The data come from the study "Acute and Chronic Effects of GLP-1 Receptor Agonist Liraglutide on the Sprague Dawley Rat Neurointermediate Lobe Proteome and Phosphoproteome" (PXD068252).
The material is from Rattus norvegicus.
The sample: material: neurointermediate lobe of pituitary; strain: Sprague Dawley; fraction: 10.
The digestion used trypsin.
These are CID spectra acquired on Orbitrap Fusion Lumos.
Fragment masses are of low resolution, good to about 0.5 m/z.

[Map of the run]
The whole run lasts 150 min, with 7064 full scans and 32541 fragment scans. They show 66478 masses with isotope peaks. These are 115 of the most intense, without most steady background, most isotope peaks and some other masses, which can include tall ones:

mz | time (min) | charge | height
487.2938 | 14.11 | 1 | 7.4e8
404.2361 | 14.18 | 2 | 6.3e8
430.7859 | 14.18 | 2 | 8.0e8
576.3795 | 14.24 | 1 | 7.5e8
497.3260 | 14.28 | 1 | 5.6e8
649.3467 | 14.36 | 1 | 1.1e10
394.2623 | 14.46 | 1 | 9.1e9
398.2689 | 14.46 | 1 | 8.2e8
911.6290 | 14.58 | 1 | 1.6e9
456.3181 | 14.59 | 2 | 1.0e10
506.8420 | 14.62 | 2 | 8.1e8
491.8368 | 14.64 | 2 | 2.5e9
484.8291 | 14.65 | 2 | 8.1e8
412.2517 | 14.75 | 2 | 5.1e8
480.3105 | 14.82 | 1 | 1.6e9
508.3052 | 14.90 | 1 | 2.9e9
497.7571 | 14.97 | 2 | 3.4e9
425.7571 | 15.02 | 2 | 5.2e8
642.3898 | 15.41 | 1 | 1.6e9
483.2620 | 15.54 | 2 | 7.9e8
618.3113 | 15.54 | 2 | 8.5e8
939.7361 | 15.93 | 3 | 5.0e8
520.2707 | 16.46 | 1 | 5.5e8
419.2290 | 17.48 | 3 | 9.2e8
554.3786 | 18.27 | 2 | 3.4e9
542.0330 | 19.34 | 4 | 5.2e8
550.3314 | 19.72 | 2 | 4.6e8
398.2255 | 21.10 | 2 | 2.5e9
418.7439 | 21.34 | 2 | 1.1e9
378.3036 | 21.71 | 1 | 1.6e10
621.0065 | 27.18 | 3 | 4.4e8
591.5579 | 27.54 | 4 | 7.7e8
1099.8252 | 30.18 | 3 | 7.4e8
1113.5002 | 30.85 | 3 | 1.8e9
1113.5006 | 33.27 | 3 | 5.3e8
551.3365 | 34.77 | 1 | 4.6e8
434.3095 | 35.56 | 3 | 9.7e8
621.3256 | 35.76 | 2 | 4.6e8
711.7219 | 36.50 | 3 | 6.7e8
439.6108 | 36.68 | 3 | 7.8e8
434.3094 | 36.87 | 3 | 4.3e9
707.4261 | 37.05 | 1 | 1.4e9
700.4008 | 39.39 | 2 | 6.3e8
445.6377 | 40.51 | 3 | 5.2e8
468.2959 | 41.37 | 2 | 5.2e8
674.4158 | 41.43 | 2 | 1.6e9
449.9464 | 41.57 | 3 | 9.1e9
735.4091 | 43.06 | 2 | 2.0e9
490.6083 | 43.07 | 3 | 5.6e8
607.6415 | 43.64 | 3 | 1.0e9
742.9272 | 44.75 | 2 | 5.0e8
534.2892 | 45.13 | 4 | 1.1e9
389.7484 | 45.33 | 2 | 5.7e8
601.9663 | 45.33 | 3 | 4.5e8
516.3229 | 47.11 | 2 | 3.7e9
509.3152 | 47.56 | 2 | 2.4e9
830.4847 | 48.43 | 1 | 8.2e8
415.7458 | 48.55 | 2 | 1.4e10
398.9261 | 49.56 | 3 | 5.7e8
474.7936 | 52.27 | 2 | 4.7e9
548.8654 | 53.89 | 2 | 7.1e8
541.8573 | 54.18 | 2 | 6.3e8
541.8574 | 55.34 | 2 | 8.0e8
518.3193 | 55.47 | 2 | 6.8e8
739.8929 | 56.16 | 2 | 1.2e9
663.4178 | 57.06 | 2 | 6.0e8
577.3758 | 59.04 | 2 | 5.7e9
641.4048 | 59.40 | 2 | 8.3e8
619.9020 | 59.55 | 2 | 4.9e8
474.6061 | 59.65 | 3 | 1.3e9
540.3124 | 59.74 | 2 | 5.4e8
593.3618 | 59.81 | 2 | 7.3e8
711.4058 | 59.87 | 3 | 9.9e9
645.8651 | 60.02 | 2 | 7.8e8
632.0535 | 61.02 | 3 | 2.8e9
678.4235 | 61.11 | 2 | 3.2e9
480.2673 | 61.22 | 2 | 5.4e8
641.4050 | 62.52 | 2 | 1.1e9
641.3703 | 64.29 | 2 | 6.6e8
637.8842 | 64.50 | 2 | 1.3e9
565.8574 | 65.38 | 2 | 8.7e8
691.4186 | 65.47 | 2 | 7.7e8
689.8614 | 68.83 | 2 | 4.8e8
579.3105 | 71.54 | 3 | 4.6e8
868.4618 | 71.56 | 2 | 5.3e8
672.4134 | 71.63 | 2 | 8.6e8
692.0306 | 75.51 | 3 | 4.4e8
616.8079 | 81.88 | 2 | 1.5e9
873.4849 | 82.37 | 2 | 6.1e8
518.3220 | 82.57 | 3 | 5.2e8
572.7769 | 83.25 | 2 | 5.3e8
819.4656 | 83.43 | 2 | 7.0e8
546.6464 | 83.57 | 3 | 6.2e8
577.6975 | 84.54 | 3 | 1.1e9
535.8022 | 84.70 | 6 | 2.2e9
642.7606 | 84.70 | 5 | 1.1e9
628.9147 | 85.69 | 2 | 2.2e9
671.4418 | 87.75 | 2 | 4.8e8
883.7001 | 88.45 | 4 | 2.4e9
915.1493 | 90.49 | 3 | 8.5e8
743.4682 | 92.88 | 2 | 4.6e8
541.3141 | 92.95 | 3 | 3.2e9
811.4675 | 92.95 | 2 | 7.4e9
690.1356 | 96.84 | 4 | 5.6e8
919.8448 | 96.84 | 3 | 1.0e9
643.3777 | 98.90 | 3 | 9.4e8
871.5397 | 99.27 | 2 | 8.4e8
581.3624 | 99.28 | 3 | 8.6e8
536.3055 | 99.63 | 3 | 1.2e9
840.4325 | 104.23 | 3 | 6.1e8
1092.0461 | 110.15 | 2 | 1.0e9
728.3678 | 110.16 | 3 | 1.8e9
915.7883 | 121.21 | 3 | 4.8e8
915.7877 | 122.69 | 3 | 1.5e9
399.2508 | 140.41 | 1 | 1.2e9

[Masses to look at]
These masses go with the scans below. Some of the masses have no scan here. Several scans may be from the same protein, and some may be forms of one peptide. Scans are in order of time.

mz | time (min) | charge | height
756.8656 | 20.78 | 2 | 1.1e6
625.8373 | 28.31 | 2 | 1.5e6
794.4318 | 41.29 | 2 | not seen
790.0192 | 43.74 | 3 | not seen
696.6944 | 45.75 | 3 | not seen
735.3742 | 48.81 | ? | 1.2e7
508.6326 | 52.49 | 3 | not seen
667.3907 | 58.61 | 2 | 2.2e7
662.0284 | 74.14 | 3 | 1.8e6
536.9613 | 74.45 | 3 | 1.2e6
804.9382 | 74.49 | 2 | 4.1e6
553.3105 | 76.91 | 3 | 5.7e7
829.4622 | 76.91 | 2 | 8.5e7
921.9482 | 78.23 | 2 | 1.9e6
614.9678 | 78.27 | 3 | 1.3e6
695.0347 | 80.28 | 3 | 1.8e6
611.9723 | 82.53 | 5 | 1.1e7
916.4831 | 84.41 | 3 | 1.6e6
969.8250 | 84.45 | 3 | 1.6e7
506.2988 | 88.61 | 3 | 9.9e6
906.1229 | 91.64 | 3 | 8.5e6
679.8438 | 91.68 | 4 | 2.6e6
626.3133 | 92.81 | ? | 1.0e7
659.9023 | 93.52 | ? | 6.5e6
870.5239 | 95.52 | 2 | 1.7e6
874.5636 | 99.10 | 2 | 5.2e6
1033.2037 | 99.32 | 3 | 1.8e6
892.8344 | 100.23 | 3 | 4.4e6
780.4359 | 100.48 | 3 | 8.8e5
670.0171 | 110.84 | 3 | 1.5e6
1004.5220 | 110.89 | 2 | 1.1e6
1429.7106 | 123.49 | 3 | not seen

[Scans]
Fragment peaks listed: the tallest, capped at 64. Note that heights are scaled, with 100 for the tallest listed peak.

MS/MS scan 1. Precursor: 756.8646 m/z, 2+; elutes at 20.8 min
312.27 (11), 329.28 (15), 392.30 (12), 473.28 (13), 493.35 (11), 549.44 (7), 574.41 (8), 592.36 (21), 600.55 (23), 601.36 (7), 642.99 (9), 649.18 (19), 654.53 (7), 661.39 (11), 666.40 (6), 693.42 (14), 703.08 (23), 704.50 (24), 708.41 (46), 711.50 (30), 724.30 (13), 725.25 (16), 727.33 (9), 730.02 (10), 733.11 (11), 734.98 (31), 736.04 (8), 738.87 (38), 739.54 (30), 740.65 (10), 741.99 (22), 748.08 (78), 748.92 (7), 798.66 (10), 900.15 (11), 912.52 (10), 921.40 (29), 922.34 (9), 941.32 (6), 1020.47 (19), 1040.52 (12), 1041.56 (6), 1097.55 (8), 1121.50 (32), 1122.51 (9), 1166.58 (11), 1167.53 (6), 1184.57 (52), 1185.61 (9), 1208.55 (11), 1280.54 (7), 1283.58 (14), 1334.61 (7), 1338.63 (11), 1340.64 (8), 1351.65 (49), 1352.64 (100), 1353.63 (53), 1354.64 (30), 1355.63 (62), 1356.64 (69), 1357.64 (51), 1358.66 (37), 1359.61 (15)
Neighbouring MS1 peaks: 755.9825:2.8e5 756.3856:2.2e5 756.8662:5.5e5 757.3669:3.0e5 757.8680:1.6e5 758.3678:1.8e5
Interpreted peaks: 329.28 is y3, 473.28 is y5, 921.40 is y8, 1020.47 is y9, 1121.50 is y10, 392.30 is b1, 493.35 is b2, 592.36 is b3, 912.52 is b5, 1040.52 is b6, 1097.55 is b7, 1184.57 is b8, 1338.63 is b10, 312.27 is y3-NH3, 574.41 is b3-H2O, 1166.58 is b8-H2O, 748.08 is prec-H2O²⁺, 922.34 is y8 iso1, 1041.56 is b6 iso1, 1122.51 is y10 iso1, 1185.61 is b8 iso1
Suggested sequence: [TMTpro]-STVC[Carbamidomethyl]C[Carbamidomethyl]QGSPGR (confidence 0.99)

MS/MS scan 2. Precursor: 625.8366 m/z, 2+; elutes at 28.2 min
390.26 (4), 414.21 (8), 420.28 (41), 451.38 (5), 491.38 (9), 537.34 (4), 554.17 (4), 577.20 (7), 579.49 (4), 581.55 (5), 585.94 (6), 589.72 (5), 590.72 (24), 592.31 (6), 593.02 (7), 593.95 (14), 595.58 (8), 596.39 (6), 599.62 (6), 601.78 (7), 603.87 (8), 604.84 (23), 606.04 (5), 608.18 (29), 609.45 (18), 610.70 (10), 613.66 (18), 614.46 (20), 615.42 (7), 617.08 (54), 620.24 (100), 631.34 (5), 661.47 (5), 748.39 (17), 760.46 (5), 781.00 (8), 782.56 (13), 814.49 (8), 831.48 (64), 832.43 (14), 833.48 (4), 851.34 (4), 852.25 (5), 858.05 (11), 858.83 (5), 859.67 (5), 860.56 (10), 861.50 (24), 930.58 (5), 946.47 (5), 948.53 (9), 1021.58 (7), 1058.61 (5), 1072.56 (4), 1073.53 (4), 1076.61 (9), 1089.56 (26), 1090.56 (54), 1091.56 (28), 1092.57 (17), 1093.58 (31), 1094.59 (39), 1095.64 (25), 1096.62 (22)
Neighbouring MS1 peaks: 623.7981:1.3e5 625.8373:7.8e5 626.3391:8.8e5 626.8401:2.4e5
Interpreted peaks: 390.26 is y3, 631.34 is y5, 760.46 is y6, 831.48 is y7, 420.28 is b1, 491.38 is b2, 620.24 is b3, 748.39 is b4, 861.50 is b5, 948.53 is b6, 1076.61 is b7, 614.46 is y5-NH3, 814.49 is y7-NH3, 930.58 is b6-H2O, 1058.61 is b7-H2O, 592.31 is a3, 617.08 is prec-H2O²⁺, 615.42 is y5-NH3 iso1, 832.43 is y7 iso1
Suggested sequence: [TMTpro]-DAEQLSQR (confidence 0.95)

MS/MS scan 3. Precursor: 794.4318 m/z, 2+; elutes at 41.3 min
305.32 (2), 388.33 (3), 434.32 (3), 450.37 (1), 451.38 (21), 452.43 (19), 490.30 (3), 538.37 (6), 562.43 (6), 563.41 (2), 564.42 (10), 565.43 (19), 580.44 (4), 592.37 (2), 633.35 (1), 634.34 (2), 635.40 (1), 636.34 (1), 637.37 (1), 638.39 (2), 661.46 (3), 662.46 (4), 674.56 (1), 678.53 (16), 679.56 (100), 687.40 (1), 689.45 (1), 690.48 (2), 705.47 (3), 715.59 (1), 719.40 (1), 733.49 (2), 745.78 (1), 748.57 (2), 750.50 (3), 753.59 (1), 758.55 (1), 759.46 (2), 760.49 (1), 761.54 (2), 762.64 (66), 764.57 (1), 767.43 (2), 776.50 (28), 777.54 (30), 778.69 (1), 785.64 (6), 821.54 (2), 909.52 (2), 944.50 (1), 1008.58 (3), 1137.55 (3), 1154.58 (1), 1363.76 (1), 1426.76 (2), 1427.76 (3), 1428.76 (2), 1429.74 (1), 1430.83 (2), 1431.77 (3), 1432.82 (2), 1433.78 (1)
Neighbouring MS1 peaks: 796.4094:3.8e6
Interpreted peaks: 451.38 is y1, 580.44 is y2, 679.56 is y3, 750.50 is y4, 767.43 is b4, 909.52 is b6, 1008.58 is b7, 1137.55 is b8, 562.43 is y2-H2O, 661.46 is y3-H2O, 662.46 is y3-NH3, 733.49 is y4-NH3, 785.64 is prec-H2O²⁺
Suggested sequence: [TMTpro]-EGM[Oxidation]EAAVEK[TMTpro] (confidence 0.99)

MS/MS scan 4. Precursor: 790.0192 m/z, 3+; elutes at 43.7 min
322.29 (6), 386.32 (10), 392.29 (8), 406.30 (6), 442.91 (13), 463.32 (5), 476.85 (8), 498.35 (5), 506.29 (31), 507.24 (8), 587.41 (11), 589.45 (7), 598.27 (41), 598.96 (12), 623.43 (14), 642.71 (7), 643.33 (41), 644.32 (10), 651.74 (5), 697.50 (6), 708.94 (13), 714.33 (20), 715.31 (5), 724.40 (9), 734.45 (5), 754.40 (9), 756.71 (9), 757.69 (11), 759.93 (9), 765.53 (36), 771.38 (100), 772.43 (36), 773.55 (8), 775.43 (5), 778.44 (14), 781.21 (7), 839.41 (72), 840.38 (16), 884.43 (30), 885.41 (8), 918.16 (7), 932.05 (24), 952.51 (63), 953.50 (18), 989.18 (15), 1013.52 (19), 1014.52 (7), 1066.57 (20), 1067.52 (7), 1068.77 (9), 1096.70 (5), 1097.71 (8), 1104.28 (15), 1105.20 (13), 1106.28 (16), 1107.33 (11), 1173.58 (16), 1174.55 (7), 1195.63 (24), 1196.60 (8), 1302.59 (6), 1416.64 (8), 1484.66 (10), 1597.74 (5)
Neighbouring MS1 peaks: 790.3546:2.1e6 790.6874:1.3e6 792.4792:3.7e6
Interpreted peaks: 392.29 is y3, 506.29 is y4, 643.33 is y5, 322.29 is y5²⁺, 714.33 is y6, 771.38 is y7, 884.43 is y8, 442.91 is y8²⁺, 1013.52 is y9, 1173.58 is y10, 587.41 is y10²⁺, 1302.59 is y11, 651.74 is y11²⁺, 1416.64 is y12, 708.94 is y12²⁺, 765.53 is y13²⁺, 406.30 is b1, 463.32 is b2, 623.43 is b3, 724.40 is b4, 839.41 is b5, 952.51 is b6, 476.85 is b6²⁺, 1066.57 is b7, 1195.63 is b8, 598.27 is b8²⁺, 1484.66 is b10, 1597.74 is b11, 932.05 is b14²⁺, 989.18 is b15²⁺, 1097.71 is b17²⁺, 754.40 is y7-NH3, 498.35 is y9-H2O²⁺, 644.32 is y5 iso1, 715.31 is y6 iso1, 772.43 is y7 iso1, 840.38 is b5 iso1, 885.41 is y8 iso1, 1014.52 is y9 iso1, 1067.52 is b7 iso1, 1174.55 is y10 iso1, 1196.60 is b8 iso1
Suggested sequence: [TMTpro]-TGC[Carbamidomethyl]TDINEC[Carbamidomethyl]EIGAHNC[Carbamidomethyl]GR (confidence 0.99)

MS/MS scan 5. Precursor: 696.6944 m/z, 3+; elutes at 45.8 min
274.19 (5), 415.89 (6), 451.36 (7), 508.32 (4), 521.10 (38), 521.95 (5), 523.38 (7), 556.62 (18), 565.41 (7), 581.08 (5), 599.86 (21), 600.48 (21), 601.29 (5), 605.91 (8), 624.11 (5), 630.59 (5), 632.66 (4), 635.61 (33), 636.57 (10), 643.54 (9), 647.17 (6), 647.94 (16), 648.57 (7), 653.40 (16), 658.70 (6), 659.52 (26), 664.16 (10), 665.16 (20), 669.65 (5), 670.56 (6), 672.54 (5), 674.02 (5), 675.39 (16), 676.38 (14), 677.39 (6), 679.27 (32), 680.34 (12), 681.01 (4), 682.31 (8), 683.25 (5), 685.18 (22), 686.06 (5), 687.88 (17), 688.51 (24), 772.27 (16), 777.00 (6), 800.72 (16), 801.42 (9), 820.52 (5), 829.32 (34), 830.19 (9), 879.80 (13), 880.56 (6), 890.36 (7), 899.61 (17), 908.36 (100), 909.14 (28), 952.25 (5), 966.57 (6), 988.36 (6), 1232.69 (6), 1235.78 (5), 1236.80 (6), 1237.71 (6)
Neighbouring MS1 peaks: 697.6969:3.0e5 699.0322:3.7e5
Interpreted peaks: 451.36 is y1, 565.41 is y2, 415.89 is y4²⁺, 521.10 is y6²⁺, 556.62 is y7²⁺, 599.86 is y8²⁺, 635.61 is y9²⁺, 772.27 is y11²⁺, 800.72 is y12²⁺, 829.32 is y13²⁺, 879.80 is y14²⁺, 908.36 is y15²⁺, 274.19 is b2, 890.36 is b9, 675.39 is y3-H2O, 801.42 is b8-H2O
Suggested sequence: IC[Carbamidomethyl]GTGGC[Carbamidomethyl]LASAPLHQNK[TMTpro] (confidence 0.99)

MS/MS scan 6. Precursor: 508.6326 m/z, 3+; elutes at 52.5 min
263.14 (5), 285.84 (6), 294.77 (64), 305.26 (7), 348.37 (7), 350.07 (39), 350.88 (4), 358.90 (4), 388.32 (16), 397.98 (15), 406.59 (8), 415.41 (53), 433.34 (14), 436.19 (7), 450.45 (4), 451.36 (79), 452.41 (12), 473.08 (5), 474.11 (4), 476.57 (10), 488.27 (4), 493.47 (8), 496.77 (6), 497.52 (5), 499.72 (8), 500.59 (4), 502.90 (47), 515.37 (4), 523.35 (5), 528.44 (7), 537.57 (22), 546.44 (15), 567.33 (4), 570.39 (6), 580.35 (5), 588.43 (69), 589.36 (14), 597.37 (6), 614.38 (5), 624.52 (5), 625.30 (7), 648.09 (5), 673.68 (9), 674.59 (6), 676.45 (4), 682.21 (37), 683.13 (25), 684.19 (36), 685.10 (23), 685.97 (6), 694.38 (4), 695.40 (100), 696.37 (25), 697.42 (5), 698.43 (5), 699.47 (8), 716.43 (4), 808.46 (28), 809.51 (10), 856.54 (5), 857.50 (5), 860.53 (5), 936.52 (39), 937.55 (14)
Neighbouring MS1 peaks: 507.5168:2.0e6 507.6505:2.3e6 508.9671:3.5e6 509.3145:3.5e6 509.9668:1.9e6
Interpreted peaks: 451.36 is y1, 588.43 is y2, 294.77 is y2²⁺, 716.43 is y3, 415.41 is y4²⁺, 546.44 is y6²⁺, 433.34 is b1, 580.35 is b2, 695.40 is b3, 808.46 is b4, 936.52 is b5, 570.39 is y2-H2O, 698.43 is y3-H2O, 699.47 is y3-NH3, 537.57 is b6²⁺ or y6-H2O²⁺, 502.90 is prec-H2O³⁺, 452.41 is y1 iso1, 589.36 is y2 iso1, 696.37 is b3 iso1, 809.51 is b4 iso1, 937.55 is b5 iso1
Suggested sequence: [TMTpro]-QFDIQHK[TMTpro] (confidence 0.99)

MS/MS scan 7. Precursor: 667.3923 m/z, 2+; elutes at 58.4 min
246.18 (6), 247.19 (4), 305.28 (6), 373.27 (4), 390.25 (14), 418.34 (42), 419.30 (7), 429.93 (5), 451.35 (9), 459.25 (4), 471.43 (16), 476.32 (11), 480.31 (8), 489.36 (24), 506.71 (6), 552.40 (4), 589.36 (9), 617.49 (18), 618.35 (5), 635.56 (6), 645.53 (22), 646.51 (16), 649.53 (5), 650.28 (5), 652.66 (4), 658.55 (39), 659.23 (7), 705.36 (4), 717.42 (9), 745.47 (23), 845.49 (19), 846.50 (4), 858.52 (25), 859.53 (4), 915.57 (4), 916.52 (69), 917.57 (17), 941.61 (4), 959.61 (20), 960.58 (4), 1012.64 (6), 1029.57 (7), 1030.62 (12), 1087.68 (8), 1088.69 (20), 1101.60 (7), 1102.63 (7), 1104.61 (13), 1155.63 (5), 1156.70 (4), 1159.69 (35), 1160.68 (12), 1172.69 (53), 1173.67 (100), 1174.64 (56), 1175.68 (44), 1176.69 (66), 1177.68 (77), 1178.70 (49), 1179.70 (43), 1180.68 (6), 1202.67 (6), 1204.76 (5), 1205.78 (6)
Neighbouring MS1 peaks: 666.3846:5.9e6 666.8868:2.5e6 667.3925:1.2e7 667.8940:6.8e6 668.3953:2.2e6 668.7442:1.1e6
Interpreted peaks: 476.32 is y4, 589.36 is y5, 717.42 is y6, 845.49 is y7, 916.52 is y8, 418.34 is b1, 489.36 is b2, 617.49 is b3, 745.47 is b4, 858.52 is b5, 959.61 is b6, 1030.62 is b7, 1159.69 is b8, 459.25 is y4-NH3, 471.43 is b2-H2O, 941.61 is b6-H2O, 1012.64 is b7-H2O, 390.25 is a1, 658.55 is prec-H2O²⁺, 419.30 is b1 iso1, 618.35 is b3 iso1, 846.50 is y7 iso1, 859.53 is b5 iso1, 917.57 is y8 iso1, 960.58 is b6 iso1, 1160.68 is b8 iso1
Suggested sequence: [TMTpro]-LAQQLTAER (confidence 0.99)

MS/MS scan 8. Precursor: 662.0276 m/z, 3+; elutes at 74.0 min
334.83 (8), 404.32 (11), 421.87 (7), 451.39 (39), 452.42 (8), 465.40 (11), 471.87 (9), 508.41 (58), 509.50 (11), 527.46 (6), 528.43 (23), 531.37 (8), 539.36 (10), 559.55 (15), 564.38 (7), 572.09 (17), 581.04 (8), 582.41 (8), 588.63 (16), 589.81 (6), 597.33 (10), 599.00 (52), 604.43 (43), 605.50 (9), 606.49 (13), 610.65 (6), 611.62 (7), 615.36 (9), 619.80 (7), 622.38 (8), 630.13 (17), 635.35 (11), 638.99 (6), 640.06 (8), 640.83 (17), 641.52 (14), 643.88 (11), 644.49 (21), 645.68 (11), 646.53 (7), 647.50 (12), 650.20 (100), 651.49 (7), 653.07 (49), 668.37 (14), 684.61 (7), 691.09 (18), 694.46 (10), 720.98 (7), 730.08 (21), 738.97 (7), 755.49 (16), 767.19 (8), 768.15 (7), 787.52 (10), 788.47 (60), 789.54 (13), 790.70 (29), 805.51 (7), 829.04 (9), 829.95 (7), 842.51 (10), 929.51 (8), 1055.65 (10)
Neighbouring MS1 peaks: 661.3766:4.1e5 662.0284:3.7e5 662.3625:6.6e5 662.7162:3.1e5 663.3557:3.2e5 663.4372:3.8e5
Interpreted peaks: 451.39 is y1, 508.41 is y2, 668.37 is y3, 334.83 is y3²⁺, 755.49 is y4, 842.51 is y5, 421.87 is y5²⁺, 929.51 is y6, 465.40 is y6²⁺, 599.00 is y9²⁺, 691.09 is y11²⁺, 604.43 is b3, 788.47 is b5, 471.87 is b7²⁺, 1055.65 is b8, 528.43 is b8²⁺, 572.09 is b9²⁺, 615.36 is b10²⁺, 651.49 is y3-NH3, 606.49 is b10-H2O²⁺, 650.20 is b11-H2O²⁺, 730.08 is b12-H2O²⁺, 452.42 is y1 iso1, 509.50 is y2 iso1, 605.50 is b3 iso1, 789.54 is b5 iso1
Suggested sequence: [TMTpro]-EGLPSPGLSSSC[Carbamidomethyl]GK[TMTpro] (confidence 0.99)

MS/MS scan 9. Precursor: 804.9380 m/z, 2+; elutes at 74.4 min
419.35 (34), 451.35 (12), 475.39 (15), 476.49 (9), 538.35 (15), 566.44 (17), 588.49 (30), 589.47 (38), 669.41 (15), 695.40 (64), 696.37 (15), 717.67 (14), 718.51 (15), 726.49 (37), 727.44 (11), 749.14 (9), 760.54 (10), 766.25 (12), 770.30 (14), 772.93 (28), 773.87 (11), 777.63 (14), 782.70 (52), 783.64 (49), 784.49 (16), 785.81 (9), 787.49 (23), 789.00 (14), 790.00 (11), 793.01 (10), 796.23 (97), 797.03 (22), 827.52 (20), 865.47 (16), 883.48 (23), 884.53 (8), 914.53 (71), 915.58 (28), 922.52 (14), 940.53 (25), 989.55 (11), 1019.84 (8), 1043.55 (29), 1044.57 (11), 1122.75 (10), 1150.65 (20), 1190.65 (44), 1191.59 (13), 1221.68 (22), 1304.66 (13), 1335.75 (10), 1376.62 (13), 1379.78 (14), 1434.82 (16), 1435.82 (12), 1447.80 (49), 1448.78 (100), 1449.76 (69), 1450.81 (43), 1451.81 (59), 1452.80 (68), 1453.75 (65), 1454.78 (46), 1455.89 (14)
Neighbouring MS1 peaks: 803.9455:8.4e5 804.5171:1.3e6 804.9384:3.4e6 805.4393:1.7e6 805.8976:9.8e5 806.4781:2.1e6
Interpreted peaks: 669.41 is y6, 726.49 is y7, 827.52 is y8, 914.53 is y9, 1043.55 is y10, 1190.65 is y11, 419.35 is b1, 566.44 is b2, 695.40 is b3, 883.48 is b5, 940.53 is b6, 1150.65 is b8, 1221.68 is b9, 1335.75 is b10, 1434.82 is b11, 865.47 is b5-H2O, 922.52 is b6-H2O, 538.35 is a2, 796.23 is prec-H2O²⁺, 696.37 is b3 iso1, 727.44 is y7 iso1, 884.53 is b5 iso1, 915.58 is y9 iso1, 1044.57 is y10 iso1, 1191.59 is y11 iso1, 1435.82 is b11 iso1
Suggested sequence: [TMTpro]-NFESTGPLANVR (confidence 0.99)

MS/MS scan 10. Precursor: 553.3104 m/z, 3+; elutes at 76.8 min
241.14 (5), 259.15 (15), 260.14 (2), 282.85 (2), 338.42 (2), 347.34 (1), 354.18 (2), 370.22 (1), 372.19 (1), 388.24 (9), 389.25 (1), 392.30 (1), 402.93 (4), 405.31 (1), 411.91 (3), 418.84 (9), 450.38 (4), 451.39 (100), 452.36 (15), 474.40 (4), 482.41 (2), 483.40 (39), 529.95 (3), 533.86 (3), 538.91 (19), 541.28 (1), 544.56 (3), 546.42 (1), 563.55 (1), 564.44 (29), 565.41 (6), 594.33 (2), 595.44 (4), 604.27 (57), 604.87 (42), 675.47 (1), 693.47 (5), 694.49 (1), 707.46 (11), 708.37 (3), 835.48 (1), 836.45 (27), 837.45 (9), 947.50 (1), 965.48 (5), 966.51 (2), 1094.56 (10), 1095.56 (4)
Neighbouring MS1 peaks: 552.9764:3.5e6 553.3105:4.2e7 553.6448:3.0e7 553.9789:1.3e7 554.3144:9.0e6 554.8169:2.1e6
Interpreted peaks: 451.39 is y1, 564.44 is y2, 282.85 is y2²⁺, 693.47 is y3, 411.91 is y4²⁺, 392.30 is b1, 594.33 is b3, 707.46 is b4, 836.45 is b5, 418.84 is b5²⁺, 965.48 is b6, 483.40 is b6²⁺, 1094.56 is b7, 604.27 is b8²⁺, 402.93 is y4-H2O²⁺, 474.40 is b6-H2O²⁺, 538.91 is b7-H2O²⁺, 595.44 is b8-H2O²⁺, 452.36 is y1 iso1, 565.41 is y2 iso1, 694.49 is y3 iso1, 708.37 is b4 iso1, 837.45 is b5 iso1, 966.51 is b6 iso1, 1095.56 is b7 iso1
Suggested sequence: [TMTpro]-SSDLEEELK[TMTpro] (confidence 0.99)

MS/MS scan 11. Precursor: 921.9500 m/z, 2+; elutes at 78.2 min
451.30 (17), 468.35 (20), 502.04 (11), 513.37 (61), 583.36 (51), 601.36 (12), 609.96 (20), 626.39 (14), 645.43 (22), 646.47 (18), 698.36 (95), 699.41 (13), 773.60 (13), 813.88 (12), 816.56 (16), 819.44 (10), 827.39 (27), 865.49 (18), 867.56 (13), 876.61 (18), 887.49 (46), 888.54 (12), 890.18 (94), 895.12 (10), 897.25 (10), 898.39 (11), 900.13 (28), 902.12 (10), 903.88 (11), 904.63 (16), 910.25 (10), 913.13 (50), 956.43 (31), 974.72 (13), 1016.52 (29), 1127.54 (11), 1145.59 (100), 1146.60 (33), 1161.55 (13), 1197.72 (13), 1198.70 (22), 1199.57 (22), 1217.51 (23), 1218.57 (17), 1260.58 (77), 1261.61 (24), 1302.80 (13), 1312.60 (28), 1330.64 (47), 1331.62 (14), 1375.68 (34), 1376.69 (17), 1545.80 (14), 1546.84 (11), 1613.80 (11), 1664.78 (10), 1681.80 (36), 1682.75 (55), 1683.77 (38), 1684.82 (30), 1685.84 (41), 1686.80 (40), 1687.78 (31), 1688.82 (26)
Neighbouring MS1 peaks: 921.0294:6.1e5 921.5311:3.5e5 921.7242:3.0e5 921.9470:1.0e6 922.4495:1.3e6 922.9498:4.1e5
Interpreted peaks: 513.37 is y5, 626.39 is y6, 887.49 is y8, 1016.52 is y9, 1145.59 is y10, 1260.58 is y11, 1375.68 is y12, 468.35 is b1, 583.36 is b2, 698.36 is b3, 827.39 is b4, 956.43 is b5, 1217.51 is b7, 1330.64 is b8, 1127.54 is y10-H2O, 1199.57 is b7-H2O, 1312.60 is b8-H2O, 913.13 is prec-H2O²⁺, 699.41 is b3 iso1, 888.54 is y8 iso1, 1146.60 is y10 iso1, 1218.57 is b7 iso1, 1261.61 is y11 iso1, 1331.62 is b8 iso1, 1376.69 is y12 iso1
Suggested sequence: [TMTpro]-YDDEEC[Carbamidomethyl]TLPIAGR (confidence 0.99)

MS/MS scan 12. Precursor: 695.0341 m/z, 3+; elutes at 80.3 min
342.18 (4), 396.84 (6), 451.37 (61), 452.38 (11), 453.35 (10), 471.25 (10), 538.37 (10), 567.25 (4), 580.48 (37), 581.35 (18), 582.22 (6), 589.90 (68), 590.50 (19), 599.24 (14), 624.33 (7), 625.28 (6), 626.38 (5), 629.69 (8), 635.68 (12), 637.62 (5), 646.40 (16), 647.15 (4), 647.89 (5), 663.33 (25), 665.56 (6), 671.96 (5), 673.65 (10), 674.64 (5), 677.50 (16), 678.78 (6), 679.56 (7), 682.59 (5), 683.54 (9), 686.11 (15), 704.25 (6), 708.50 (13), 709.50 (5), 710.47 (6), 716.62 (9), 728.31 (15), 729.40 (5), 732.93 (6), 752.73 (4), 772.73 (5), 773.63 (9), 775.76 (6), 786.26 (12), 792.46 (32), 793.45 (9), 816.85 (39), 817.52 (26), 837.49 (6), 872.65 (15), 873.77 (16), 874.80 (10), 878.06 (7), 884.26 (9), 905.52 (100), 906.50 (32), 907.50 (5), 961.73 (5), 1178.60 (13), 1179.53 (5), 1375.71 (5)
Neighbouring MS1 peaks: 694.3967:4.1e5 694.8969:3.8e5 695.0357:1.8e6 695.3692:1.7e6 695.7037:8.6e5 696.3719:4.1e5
Interpreted peaks: 451.37 is y1, 580.48 is y2, 708.50 is y3, 837.49 is y4, 1178.60 is y7, 589.90 is y7²⁺, 646.40 is y8²⁺, 792.46 is b5, 905.52 is b6, 1375.71 is b10, 816.85 is b12²⁺, 679.56 is b10-H2O²⁺, 452.38 is y1 iso1, 581.35 is y2 iso1, 709.50 is y3 iso1, 793.45 is b5 iso1, 906.50 is b6 iso1, 1179.53 is y7 iso1
Suggested sequence: [TMTpro]-AMGEVLPDEEQEK[TMTpro] (confidence 0.99)

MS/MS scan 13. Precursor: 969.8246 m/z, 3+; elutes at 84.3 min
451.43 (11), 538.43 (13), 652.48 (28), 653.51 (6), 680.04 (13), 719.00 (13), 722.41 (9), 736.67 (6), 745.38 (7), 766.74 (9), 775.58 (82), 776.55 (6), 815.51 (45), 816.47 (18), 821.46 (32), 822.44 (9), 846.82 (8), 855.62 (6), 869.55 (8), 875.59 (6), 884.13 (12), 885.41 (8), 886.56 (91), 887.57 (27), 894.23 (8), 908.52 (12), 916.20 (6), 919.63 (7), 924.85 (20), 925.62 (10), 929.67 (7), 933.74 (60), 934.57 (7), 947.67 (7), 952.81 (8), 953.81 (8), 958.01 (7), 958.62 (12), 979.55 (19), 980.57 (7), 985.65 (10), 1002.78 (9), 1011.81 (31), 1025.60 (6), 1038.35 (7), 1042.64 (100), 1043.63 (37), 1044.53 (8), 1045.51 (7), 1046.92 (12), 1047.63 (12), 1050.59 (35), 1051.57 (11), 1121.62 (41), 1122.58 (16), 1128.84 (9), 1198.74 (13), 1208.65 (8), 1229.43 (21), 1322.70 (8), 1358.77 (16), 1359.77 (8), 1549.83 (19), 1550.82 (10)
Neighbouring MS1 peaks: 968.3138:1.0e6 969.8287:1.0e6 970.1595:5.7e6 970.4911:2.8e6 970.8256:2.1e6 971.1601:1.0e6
Interpreted peaks: 451.43 is y1, 538.43 is y2, 652.48 is y3, 815.51 is y4, 886.56 is y5, 985.65 is y6, 1042.64 is y7, 1198.74 is y9, 1358.77 is y10, 680.04 is y10²⁺, 736.67 is y11²⁺, 894.23 is y14²⁺, 929.67 is y15²⁺, 722.41 is b4, 821.46 is b5, 908.52 is b6, 979.55 is b7, 1050.59 is b8, 1121.62 is b9, 1208.65 is b10, 1322.70 is b11, 719.00 is b12²⁺, 1549.83 is b13, 775.58 is b13²⁺, 855.62 is b14²⁺, 884.13 is b15²⁺, 933.74 is b16²⁺, 1011.81 is b18²⁺, 1046.92 is b19²⁺, 1128.84 is b20²⁺, 1229.43 is b22²⁺, 869.55 is y5-NH3, 1025.60 is y7-NH3, 1002.78 is b18-H2O²⁺, 653.51 is y3 iso1, 816.47 is y4 iso1, 822.44 is b5 iso1, 887.57 is y5 iso1, 980.57 is b7 iso1, 1043.63 is y7 iso1, 1051.57 is b8 iso1, 1122.58 is b9 iso1, 1359.77 is y10 iso1, 1550.82 is b13 iso1
Suggested sequence: [TMTpro]-C[Carbamidomethyl]AGEVSAAASNNIC[Carbamidomethyl]GVGVAYNSK[TMTpro] (confidence 0.99)

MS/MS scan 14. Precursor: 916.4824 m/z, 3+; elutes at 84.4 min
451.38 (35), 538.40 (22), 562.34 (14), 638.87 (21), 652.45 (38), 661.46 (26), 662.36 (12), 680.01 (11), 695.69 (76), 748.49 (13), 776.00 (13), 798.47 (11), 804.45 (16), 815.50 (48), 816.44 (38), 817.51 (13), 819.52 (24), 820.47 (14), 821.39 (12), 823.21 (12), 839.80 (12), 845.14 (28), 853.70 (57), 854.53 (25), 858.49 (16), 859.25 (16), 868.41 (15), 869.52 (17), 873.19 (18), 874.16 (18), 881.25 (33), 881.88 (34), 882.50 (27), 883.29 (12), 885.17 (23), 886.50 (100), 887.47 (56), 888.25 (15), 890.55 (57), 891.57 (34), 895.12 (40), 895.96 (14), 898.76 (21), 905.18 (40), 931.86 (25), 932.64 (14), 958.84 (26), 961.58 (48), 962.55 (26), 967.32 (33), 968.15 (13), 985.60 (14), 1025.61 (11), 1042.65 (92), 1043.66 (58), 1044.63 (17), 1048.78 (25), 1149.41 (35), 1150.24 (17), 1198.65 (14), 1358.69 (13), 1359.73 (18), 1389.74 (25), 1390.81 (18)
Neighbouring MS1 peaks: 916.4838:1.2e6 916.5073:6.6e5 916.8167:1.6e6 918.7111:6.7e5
Compared with scan 13, the neutral mass is about 160.03 Da lighter. Shared peaks include that scan's y3, y4, y5, y6, y7, y9, y10 and y10²⁺. Shifted by that mass: that scan's b4 to 562.34 (b3 here), b5 to 661.46 (b4 here), b6 to 748.49 (b5 here), b7 to 819.52 (b6 here), b8 to 890.55 (b7 here).
Interpreted peaks: 451.38 is y1, 538.40 is y2, 652.45 is y3, 815.50 is y4, 886.50 is y5, 985.60 is y6, 1042.65 is y7, 1198.65 is y9, 1358.69 is y10, 680.01 is y10²⁺, 562.34 is b3, 661.46 is b4, 748.49 is b5, 819.52 is b6, 890.55 is b7, 961.58 is b8, 638.87 is b11²⁺, 1389.74 is b12, 695.69 is b12²⁺, 853.70 is b15²⁺, 881.88 is b16²⁺, 931.86 is b17²⁺, 967.32 is b18²⁺, 1048.78 is b19²⁺, 1149.41 is b21²⁺, 798.47 is y4-NH3, 869.52 is y5-NH3, 1025.61 is y7-NH3, 885.17 is y14-H2O²⁺, 873.19 is b16-H2O²⁺, 662.36 is b4 iso1, 820.47 is b6 iso1, 887.47 is y5 iso1, 891.57 is b7 iso1, 962.55 is b8 iso1, 1043.66 is y7 iso1, 1390.81 is b12 iso1
Suggested sequence: [TMTpro]-AGEVSAAASNNIC[Carbamidomethyl]GVGVAYNSK[TMTpro] (confidence 0.99)

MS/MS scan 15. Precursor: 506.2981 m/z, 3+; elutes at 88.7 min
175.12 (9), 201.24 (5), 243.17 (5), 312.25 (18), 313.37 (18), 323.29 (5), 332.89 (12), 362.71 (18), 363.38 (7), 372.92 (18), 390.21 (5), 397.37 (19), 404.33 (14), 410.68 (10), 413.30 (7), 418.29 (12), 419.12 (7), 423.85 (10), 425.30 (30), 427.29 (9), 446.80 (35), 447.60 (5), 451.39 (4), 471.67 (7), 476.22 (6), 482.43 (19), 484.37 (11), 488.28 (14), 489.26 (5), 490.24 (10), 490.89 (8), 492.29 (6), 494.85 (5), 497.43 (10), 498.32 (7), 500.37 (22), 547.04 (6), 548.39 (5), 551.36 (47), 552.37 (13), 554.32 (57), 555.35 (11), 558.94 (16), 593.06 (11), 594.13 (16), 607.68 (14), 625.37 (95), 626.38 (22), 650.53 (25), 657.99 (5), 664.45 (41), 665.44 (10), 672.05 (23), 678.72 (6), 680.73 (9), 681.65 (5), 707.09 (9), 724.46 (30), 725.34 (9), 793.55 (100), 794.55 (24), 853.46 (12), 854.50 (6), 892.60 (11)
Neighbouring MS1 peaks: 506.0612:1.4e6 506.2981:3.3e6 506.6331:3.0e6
Interpreted peaks: 175.12 is y1, 312.25 is y2, 425.30 is y3, 554.32 is y4, 625.37 is y5, 724.46 is y6, 362.71 is y6²⁺, 853.46 is y7, 427.29 is y7²⁺, 404.33 is b1, 551.36 is b2, 664.45 is b3, 793.55 is b4, 892.60 is b5, 446.80 is b5²⁺, 482.43 is b6²⁺, 547.04 is b7²⁺, 672.05 is b9²⁺, 418.29 is y7-H2O²⁺, 548.39 is y9-H2O²⁺, 500.37 is prec-H2O³⁺, 552.37 is b2 iso1, 555.35 is y4 iso1, 626.38 is y5 iso1, 665.44 is b3 iso1, 725.34 is y6 iso1, 794.55 is b4 iso1, 854.50 is y7 iso1
Suggested sequence: [TMTpro]-VFLEVAELHR (confidence 0.99)

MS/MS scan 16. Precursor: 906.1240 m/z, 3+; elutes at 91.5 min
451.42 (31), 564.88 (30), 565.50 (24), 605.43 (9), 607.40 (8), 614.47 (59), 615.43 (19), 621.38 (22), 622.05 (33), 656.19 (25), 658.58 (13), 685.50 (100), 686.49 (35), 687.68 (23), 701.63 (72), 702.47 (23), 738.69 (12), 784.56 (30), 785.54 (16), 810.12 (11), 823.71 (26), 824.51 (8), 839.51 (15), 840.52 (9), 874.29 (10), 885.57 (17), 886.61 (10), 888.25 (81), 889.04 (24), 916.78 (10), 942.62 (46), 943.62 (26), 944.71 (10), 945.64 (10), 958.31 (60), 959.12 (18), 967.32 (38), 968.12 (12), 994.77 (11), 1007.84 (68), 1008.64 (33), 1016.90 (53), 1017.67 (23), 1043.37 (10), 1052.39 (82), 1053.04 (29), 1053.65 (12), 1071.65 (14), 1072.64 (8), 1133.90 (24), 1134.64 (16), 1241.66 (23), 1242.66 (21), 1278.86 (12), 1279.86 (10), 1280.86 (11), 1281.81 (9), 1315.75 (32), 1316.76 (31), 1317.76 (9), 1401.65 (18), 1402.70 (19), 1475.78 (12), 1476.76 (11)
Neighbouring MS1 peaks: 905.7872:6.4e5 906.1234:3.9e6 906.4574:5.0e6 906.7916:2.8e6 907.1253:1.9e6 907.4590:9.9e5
Interpreted peaks: 451.42 is y1, 614.47 is y2, 685.50 is y3, 784.56 is y4, 885.57 is y5, 942.62 is y6, 1071.65 is y7, 1315.75 is y9, 658.58 is y9²⁺, 1475.78 is y10, 738.69 is y10²⁺, 605.43 is b3, 839.51 is b5, 564.88 is b7²⁺, 1241.66 is b8, 621.38 is b8²⁺, 1401.65 is b9, 701.63 is b9²⁺, 823.71 is b11²⁺, 888.25 is b12²⁺, 916.78 is b13²⁺, 967.32 is b14²⁺, 1016.90 is b15²⁺, 1052.39 is b16²⁺, 1133.90 is b17²⁺, 1053.65 is y7-H2O, 1007.84 is y14²⁺ or b15-H2O²⁺, 615.43 is y2 iso1, 686.49 is y3 iso1, 785.54 is y4 iso1, 840.52 is b5 iso1, 886.61 is y5 iso1, 943.62 is y6 iso1, 1072.64 is y7 iso1, 1242.66 is b8 iso1, 1316.76 is y9 iso1, 1402.70 is b9 iso1, 1476.76 is y10 iso1
Suggested sequence: [TMTpro]-GWGPHC[Carbamidomethyl]EIC[Carbamidomethyl]PFEGTVAYK[TMTpro] (confidence 0.99)

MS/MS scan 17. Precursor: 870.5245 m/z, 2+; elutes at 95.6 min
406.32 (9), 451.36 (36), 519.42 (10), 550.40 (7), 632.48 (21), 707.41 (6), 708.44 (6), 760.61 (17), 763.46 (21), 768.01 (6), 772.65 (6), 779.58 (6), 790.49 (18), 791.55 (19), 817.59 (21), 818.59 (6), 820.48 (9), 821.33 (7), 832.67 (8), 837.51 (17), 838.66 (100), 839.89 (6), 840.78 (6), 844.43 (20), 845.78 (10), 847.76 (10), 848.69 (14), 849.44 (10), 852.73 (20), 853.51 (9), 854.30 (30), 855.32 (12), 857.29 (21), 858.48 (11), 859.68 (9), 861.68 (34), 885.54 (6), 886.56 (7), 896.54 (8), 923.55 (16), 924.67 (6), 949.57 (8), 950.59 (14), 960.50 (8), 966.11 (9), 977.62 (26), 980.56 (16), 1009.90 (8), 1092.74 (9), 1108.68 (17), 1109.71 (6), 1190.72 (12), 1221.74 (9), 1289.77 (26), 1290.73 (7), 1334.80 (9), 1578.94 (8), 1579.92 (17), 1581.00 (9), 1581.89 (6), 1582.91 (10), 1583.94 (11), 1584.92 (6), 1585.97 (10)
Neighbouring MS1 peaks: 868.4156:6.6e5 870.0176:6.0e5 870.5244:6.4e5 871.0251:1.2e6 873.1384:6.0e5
Interpreted peaks: 451.36 is y1, 550.40 is y2, 760.61 is y4, 817.59 is y5, 977.62 is y6, 1108.68 is y7, 1221.74 is y8, 1334.80 is y9, 406.32 is b1, 519.42 is b2, 632.48 is b3, 763.46 is b4, 923.55 is b5, 980.56 is b6, 1190.72 is b8, 1289.77 is b9, 960.50 is y6-NH3, 861.68 is prec-H2O²⁺, 818.59 is y5 iso1, 924.67 is b5 iso1, 1109.71 is y7 iso1, 1290.73 is b9 iso1
Suggested sequence: [TMTpro]-TILMC[Carbamidomethyl]GPLVK[TMTpro] (confidence 0.99)

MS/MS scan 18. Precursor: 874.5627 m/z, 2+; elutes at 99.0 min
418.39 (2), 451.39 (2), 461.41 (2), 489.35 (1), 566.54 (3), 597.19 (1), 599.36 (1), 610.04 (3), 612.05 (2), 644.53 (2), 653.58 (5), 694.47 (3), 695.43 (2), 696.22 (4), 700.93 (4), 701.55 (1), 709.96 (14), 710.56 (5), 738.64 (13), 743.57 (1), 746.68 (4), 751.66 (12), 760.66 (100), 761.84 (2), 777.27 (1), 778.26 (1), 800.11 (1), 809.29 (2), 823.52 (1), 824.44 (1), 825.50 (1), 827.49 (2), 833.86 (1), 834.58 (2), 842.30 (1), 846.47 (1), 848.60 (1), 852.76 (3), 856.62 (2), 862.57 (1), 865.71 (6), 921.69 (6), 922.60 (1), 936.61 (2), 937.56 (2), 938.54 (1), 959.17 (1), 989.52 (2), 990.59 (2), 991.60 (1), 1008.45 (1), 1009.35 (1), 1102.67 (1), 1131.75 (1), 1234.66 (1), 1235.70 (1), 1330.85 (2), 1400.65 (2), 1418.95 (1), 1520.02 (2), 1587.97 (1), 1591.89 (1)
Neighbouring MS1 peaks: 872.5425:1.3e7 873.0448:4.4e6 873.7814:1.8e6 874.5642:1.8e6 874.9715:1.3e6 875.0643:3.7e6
Interpreted peaks: 827.49 is y8, 418.39 is b1, 921.69 is b3, 566.54 is b5²⁺, 610.04 is b6²⁺, 653.58 is b7²⁺, 709.96 is b8²⁺, 1520.02 is b9, 760.66 is b9²⁺, 751.66 is b9-H2O²⁺, 865.71 is prec-H2O²⁺, 922.60 is b3 iso1
Suggested sequence: [TMTpro]-LAK[TMTpro]PLSSLTPL (confidence 0.95); [TMTpro]-IAK[TMTpro]PLSSLTPL (confidence 0.05)
Mass alone cannot separate the I and L versions.

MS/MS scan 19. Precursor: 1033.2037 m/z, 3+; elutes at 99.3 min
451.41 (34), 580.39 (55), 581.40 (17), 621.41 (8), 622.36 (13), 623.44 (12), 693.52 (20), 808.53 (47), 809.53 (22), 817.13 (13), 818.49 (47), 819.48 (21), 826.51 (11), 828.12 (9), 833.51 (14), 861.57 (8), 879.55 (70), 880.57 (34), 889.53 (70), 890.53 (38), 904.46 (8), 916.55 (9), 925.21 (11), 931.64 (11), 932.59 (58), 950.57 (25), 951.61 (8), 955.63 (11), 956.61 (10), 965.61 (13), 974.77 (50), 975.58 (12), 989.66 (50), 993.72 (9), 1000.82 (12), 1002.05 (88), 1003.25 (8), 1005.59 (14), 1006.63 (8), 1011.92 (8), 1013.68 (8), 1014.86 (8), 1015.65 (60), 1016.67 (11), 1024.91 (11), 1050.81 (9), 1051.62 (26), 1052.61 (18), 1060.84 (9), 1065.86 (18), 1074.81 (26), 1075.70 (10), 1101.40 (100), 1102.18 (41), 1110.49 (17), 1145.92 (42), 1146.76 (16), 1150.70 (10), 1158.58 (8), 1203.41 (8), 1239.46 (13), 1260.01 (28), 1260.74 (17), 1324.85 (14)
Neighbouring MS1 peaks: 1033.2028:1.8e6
Interpreted peaks: 451.41 is y1, 580.39 is y2, 693.52 is y3, 808.53 is y4, 879.55 is y5, 950.57 is y6, 1051.62 is y7, 1150.70 is y8, 955.63 is y15²⁺, 818.49 is b5, 889.53 is b6, 817.13 is b13²⁺, 925.21 is b15²⁺, 974.77 is b16²⁺, 1074.81 is b18²⁺, 1145.92 is b20²⁺, 1203.41 is b21²⁺, 932.59 is y6-H2O, 965.61 is b16-H2O²⁺, 861.57 is y5-H2O or a6, 581.40 is y2 iso1, 809.53 is y4 iso1, 819.48 is b5 iso1, 880.57 is y5 iso1, 890.53 is b6 iso1, 951.61 is y6 iso1, 1052.61 is y7 iso1
Suggested sequence: [TMTpro]-SSPEIAPSDVTDESEVVTAADIEK[TMTpro] (confidence 0.90)

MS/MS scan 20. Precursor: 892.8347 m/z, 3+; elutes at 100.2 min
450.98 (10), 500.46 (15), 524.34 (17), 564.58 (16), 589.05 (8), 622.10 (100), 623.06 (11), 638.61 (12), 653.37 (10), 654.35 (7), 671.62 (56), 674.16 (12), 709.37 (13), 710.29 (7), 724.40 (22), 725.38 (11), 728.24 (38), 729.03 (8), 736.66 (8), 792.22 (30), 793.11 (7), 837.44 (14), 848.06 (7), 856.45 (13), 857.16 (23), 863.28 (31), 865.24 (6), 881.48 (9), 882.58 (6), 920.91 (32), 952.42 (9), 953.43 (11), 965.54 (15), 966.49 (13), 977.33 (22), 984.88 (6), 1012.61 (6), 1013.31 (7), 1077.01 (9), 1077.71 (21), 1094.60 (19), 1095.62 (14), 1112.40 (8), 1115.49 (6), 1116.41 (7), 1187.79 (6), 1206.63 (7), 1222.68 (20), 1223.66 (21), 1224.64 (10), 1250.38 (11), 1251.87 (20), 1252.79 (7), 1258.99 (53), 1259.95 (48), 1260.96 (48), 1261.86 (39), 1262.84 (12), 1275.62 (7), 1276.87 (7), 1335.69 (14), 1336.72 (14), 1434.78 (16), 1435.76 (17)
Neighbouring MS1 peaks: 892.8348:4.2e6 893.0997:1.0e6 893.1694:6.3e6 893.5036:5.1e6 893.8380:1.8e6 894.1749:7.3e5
Interpreted peaks: 524.34 is y4, 653.37 is y5, 724.40 is y6, 837.44 is y7, 965.54 is y8, 1094.60 is y9, 1222.68 is y10, 1335.69 is y11, 1434.78 is y12, 450.98 is b2²⁺, 500.46 is b3²⁺, 564.58 is b4²⁺, 622.10 is b5²⁺, 671.62 is b6²⁺, 728.24 is b7²⁺, 792.22 is b8²⁺, 856.45 is b9²⁺, 920.91 is b10²⁺, 977.33 is b11²⁺, 1012.61 is b12²⁺, 1077.01 is b13²⁺, 1251.87 is b16²⁺, 725.38 is y6 iso1, 1095.62 is y9 iso1, 1336.72 is y11 iso1, 1435.76 is y12 iso1
Suggested sequence: [TMTpro]-K[TMTpro]YVQDVLQEQLAESVYR (confidence 0.99)

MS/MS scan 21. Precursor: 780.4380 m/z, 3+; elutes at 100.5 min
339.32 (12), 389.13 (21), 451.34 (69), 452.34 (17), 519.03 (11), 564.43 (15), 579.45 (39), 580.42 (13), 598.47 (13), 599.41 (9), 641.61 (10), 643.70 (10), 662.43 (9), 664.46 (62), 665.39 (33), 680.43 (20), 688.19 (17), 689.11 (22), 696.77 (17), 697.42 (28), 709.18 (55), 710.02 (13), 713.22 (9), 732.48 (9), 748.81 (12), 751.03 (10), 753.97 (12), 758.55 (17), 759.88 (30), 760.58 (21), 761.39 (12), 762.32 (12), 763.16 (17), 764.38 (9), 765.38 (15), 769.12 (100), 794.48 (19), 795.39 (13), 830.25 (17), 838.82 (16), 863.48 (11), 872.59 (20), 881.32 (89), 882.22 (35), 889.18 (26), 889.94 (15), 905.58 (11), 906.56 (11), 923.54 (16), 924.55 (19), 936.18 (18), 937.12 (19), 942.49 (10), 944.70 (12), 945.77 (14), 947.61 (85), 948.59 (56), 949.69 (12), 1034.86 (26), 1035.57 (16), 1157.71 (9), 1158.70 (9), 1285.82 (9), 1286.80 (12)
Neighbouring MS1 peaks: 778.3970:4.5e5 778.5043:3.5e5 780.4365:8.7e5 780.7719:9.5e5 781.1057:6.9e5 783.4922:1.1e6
Interpreted peaks: 451.34 is y1, 680.43 is y3, 794.48 is y4, 923.54 is y5, 664.46 is b3, 947.61 is b6, 1157.71 is b8, 1285.82 is b9, 643.70 is b9²⁺, 709.18 is b10²⁺, 881.32 is b13²⁺, 662.43 is y3-H2O, 936.18 is b14-H2O²⁺, 579.45 is y2 or b8²⁺, 452.34 is y1 iso1, 665.39 is b3 iso1, 948.59 is b6 iso1
Suggested sequence: [TMTpro]-VFLPGEPLQMENTQK[TMTpro] (confidence 0.99)

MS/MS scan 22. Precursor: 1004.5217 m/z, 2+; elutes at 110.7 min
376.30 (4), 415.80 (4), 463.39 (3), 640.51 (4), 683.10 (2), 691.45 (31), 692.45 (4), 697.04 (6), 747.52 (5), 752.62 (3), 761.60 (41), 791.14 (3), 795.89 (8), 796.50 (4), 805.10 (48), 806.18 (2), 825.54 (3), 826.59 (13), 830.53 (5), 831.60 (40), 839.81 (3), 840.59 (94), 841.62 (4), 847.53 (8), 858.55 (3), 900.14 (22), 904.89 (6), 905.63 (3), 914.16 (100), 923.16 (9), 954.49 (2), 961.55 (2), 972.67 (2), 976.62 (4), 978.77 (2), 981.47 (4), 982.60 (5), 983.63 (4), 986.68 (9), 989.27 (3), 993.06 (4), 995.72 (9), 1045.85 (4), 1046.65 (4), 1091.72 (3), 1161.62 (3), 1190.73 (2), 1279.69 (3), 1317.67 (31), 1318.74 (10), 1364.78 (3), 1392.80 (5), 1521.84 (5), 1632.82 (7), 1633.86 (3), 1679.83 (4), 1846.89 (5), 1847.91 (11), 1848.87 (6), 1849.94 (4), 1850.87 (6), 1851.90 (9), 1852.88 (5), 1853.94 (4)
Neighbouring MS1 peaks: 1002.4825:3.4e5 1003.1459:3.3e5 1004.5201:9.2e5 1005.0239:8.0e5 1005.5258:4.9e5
Interpreted peaks: 1161.62 is y10, 1317.67 is y11, 1632.82 is y14, 376.30 is b1, 463.39 is b2, 691.45 is b4, 847.53 is b5, 1091.72 is b7, 1279.69 is b9, 1392.80 is b10, 1521.84 is b11, 761.60 is b11²⁺, 805.10 is b12²⁺, 1679.83 is b13, 840.59 is b13²⁺, 914.16 is b14²⁺, 1046.65 is y9-H2O, 830.53 is b5-NH3, 795.89 is b12-H2O²⁺, 831.60 is b13-H2O²⁺, 1364.78 is a10, 995.72 is prec-H2O²⁺, 692.45 is b4 iso1, 1318.74 is y11 iso1, 1633.86 is y14 iso1
Suggested sequence: [TMTpro]-ASLDRPFTSLESAFY (confidence 0.99)

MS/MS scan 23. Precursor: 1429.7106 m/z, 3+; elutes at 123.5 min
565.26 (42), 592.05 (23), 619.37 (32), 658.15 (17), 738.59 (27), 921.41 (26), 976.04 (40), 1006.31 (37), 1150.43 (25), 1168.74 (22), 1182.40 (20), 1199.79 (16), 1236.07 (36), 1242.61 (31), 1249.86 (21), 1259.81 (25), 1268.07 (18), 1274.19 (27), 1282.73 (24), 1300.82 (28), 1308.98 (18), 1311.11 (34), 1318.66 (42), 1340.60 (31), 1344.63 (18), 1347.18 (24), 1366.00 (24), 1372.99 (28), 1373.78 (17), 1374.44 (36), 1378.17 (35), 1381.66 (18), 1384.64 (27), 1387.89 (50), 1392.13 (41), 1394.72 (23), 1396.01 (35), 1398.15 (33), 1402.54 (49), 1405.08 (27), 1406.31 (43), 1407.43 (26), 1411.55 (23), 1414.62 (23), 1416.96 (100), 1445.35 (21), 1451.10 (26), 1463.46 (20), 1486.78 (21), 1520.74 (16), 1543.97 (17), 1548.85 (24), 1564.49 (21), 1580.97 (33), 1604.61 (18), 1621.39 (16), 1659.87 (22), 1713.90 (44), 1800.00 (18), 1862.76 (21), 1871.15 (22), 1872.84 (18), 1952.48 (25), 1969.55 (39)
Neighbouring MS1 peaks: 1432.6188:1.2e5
Interpreted peaks: 1308.98 is y19²⁺, 1344.63 is y20²⁺, 1387.89 is y21²⁺, 1242.61 is y29³⁺, 921.41 is b6, 1282.73 is b9, 1006.31 is b16²⁺, 1268.07 is b20²⁺, 1406.31 is b22²⁺, 1543.97 is y24-H2O²⁺
Suggested sequence: [TMTpro]-GTVYPVVYVDDSAILDC[Carbamidomethyl]Q[Deamidated]FSEFYHTPPPGFEK[TMTpro] (confidence 0.40)

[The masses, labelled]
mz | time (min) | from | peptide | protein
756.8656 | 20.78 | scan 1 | [TMTpro]-STVC[Carbamidomethyl]C[Carbamidomethyl]QGSPGR | Akap13
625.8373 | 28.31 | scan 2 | [TMTpro]-DAEQLSQR | Akap13
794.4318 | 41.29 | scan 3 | [TMTpro]-EGM[Oxidation]EAAVEK[TMTpro] | Xrn2
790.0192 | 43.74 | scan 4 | [TMTpro]-TGC[Carbamidomethyl]TDINEC[Carbamidomethyl]EIGAHNC[Carbamidomethyl]GR | Fbn1
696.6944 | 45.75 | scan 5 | IC[Carbamidomethyl]GTGGC[Carbamidomethyl]LASAPLHQNK[TMTpro] | Spryd7
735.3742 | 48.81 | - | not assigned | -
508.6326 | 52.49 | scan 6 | [TMTpro]-QFDIQHK[TMTpro] | Nos1
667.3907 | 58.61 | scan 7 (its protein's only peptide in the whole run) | [TMTpro]-LAQQLTAER | Fam114a1 (rests on one peptide)
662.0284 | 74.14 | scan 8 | [TMTpro]-EGLPSPGLSSSC[Carbamidomethyl]GK[TMTpro] | Fstl4
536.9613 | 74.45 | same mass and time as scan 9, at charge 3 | [TMTpro]-NFESTGPLANVR | Nos1
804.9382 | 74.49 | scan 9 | [TMTpro]-NFESTGPLANVR | Nos1
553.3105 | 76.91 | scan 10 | [TMTpro]-SSDLEEELK[TMTpro] | Tpm4
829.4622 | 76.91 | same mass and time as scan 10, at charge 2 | [TMTpro]-SSDLEEELK[TMTpro] | Tpm4
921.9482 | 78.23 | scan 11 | [TMTpro]-YDDEEC[Carbamidomethyl]TLPIAGR | Fbn1
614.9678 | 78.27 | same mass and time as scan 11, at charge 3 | [TMTpro]-YDDEEC[Carbamidomethyl]TLPIAGR | Fbn1
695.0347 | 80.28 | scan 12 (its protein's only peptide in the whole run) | [TMTpro]-AMGEVLPDEEQEK[TMTpro] | Las1l (rests on one peptide)
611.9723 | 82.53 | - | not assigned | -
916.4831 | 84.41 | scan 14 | [TMTpro]-AGEVSAAASNNIC[Carbamidomethyl]GVGVAYNSK[TMTpro] | Pcsk2
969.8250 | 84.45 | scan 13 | [TMTpro]-C[Carbamidomethyl]AGEVSAAASNNIC[Carbamidomethyl]GVGVAYNSK[TMTpro] | Pcsk2
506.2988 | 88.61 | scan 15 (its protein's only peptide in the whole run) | [TMTpro]-VFLEVAELHR | Hhip (rests on one peptide)
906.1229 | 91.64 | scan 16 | [TMTpro]-GWGPHC[Carbamidomethyl]EIC[Carbamidomethyl]PFEGTVAYK[TMTpro] | Fbn1
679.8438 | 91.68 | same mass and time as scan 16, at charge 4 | [TMTpro]-GWGPHC[Carbamidomethyl]EIC[Carbamidomethyl]PFEGTVAYK[TMTpro] | Fbn1
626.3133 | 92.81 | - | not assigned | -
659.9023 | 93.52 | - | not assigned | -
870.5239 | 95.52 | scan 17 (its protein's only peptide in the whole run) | [TMTpro]-TILMC[Carbamidomethyl]GPLVK[TMTpro] | Pelp1 (rests on one peptide)
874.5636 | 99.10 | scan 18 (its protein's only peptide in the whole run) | [TMTpro]-LAK[TMTpro]PLSSLTPL | Pak1 (or a close relative) (rests on one peptide)
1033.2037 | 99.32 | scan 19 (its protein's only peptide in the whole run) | [TMTpro]-SSPEIAPSDVTDESEVVTAADIEK[TMTpro] | Eps15 (rests on one peptide)
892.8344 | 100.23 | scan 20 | [TMTpro]-K[TMTpro]YVQDVLQEQLAESVYR | Nos1
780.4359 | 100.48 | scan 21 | [TMTpro]-VFLPGEPLQMENTQK[TMTpro] | Akap13
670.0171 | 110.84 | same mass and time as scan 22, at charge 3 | [TMTpro]-ASLDRPFTSLESAFY | Rpn2
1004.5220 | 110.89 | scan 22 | [TMTpro]-ASLDRPFTSLESAFY | Rpn2
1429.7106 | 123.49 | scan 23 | [TMTpro]-GTVYPVVYVDDSAILDC[Carbamidomethyl]Q[Deamidated]FSEFYHTPPPGFEK[TMTpro] (only a guess) | Spryd7, if the peptide is right

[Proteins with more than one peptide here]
- Scans 1, 2 and 21: 3 peptides of A-kinase anchor protein 13 (Akap13, F1M3G7). These scans cover residues 327-337, 1264-1278 and 2619-2626 of its 2760 residues.
- Scans 4, 11 and 16: 3 peptides of Fibrillin-1 (Fbn1, A6HPX0). These scans cover residues 963-975, 1319-1336 and 2371-2388 of its 2872 residues.
- Scans 6, 9 and 20: 3 peptides of Nitric oxide synthase 1 (Nos1, P29476). These scans cover residues 867-878, 1264-1270 and 1321-1337 of its 1429 residues.
- Scans 13 and 14: 2 peptides of Neuroendocrine convertase 2 (Pcsk2, P28841). These scans cover residues 211-233 of its 637 residues.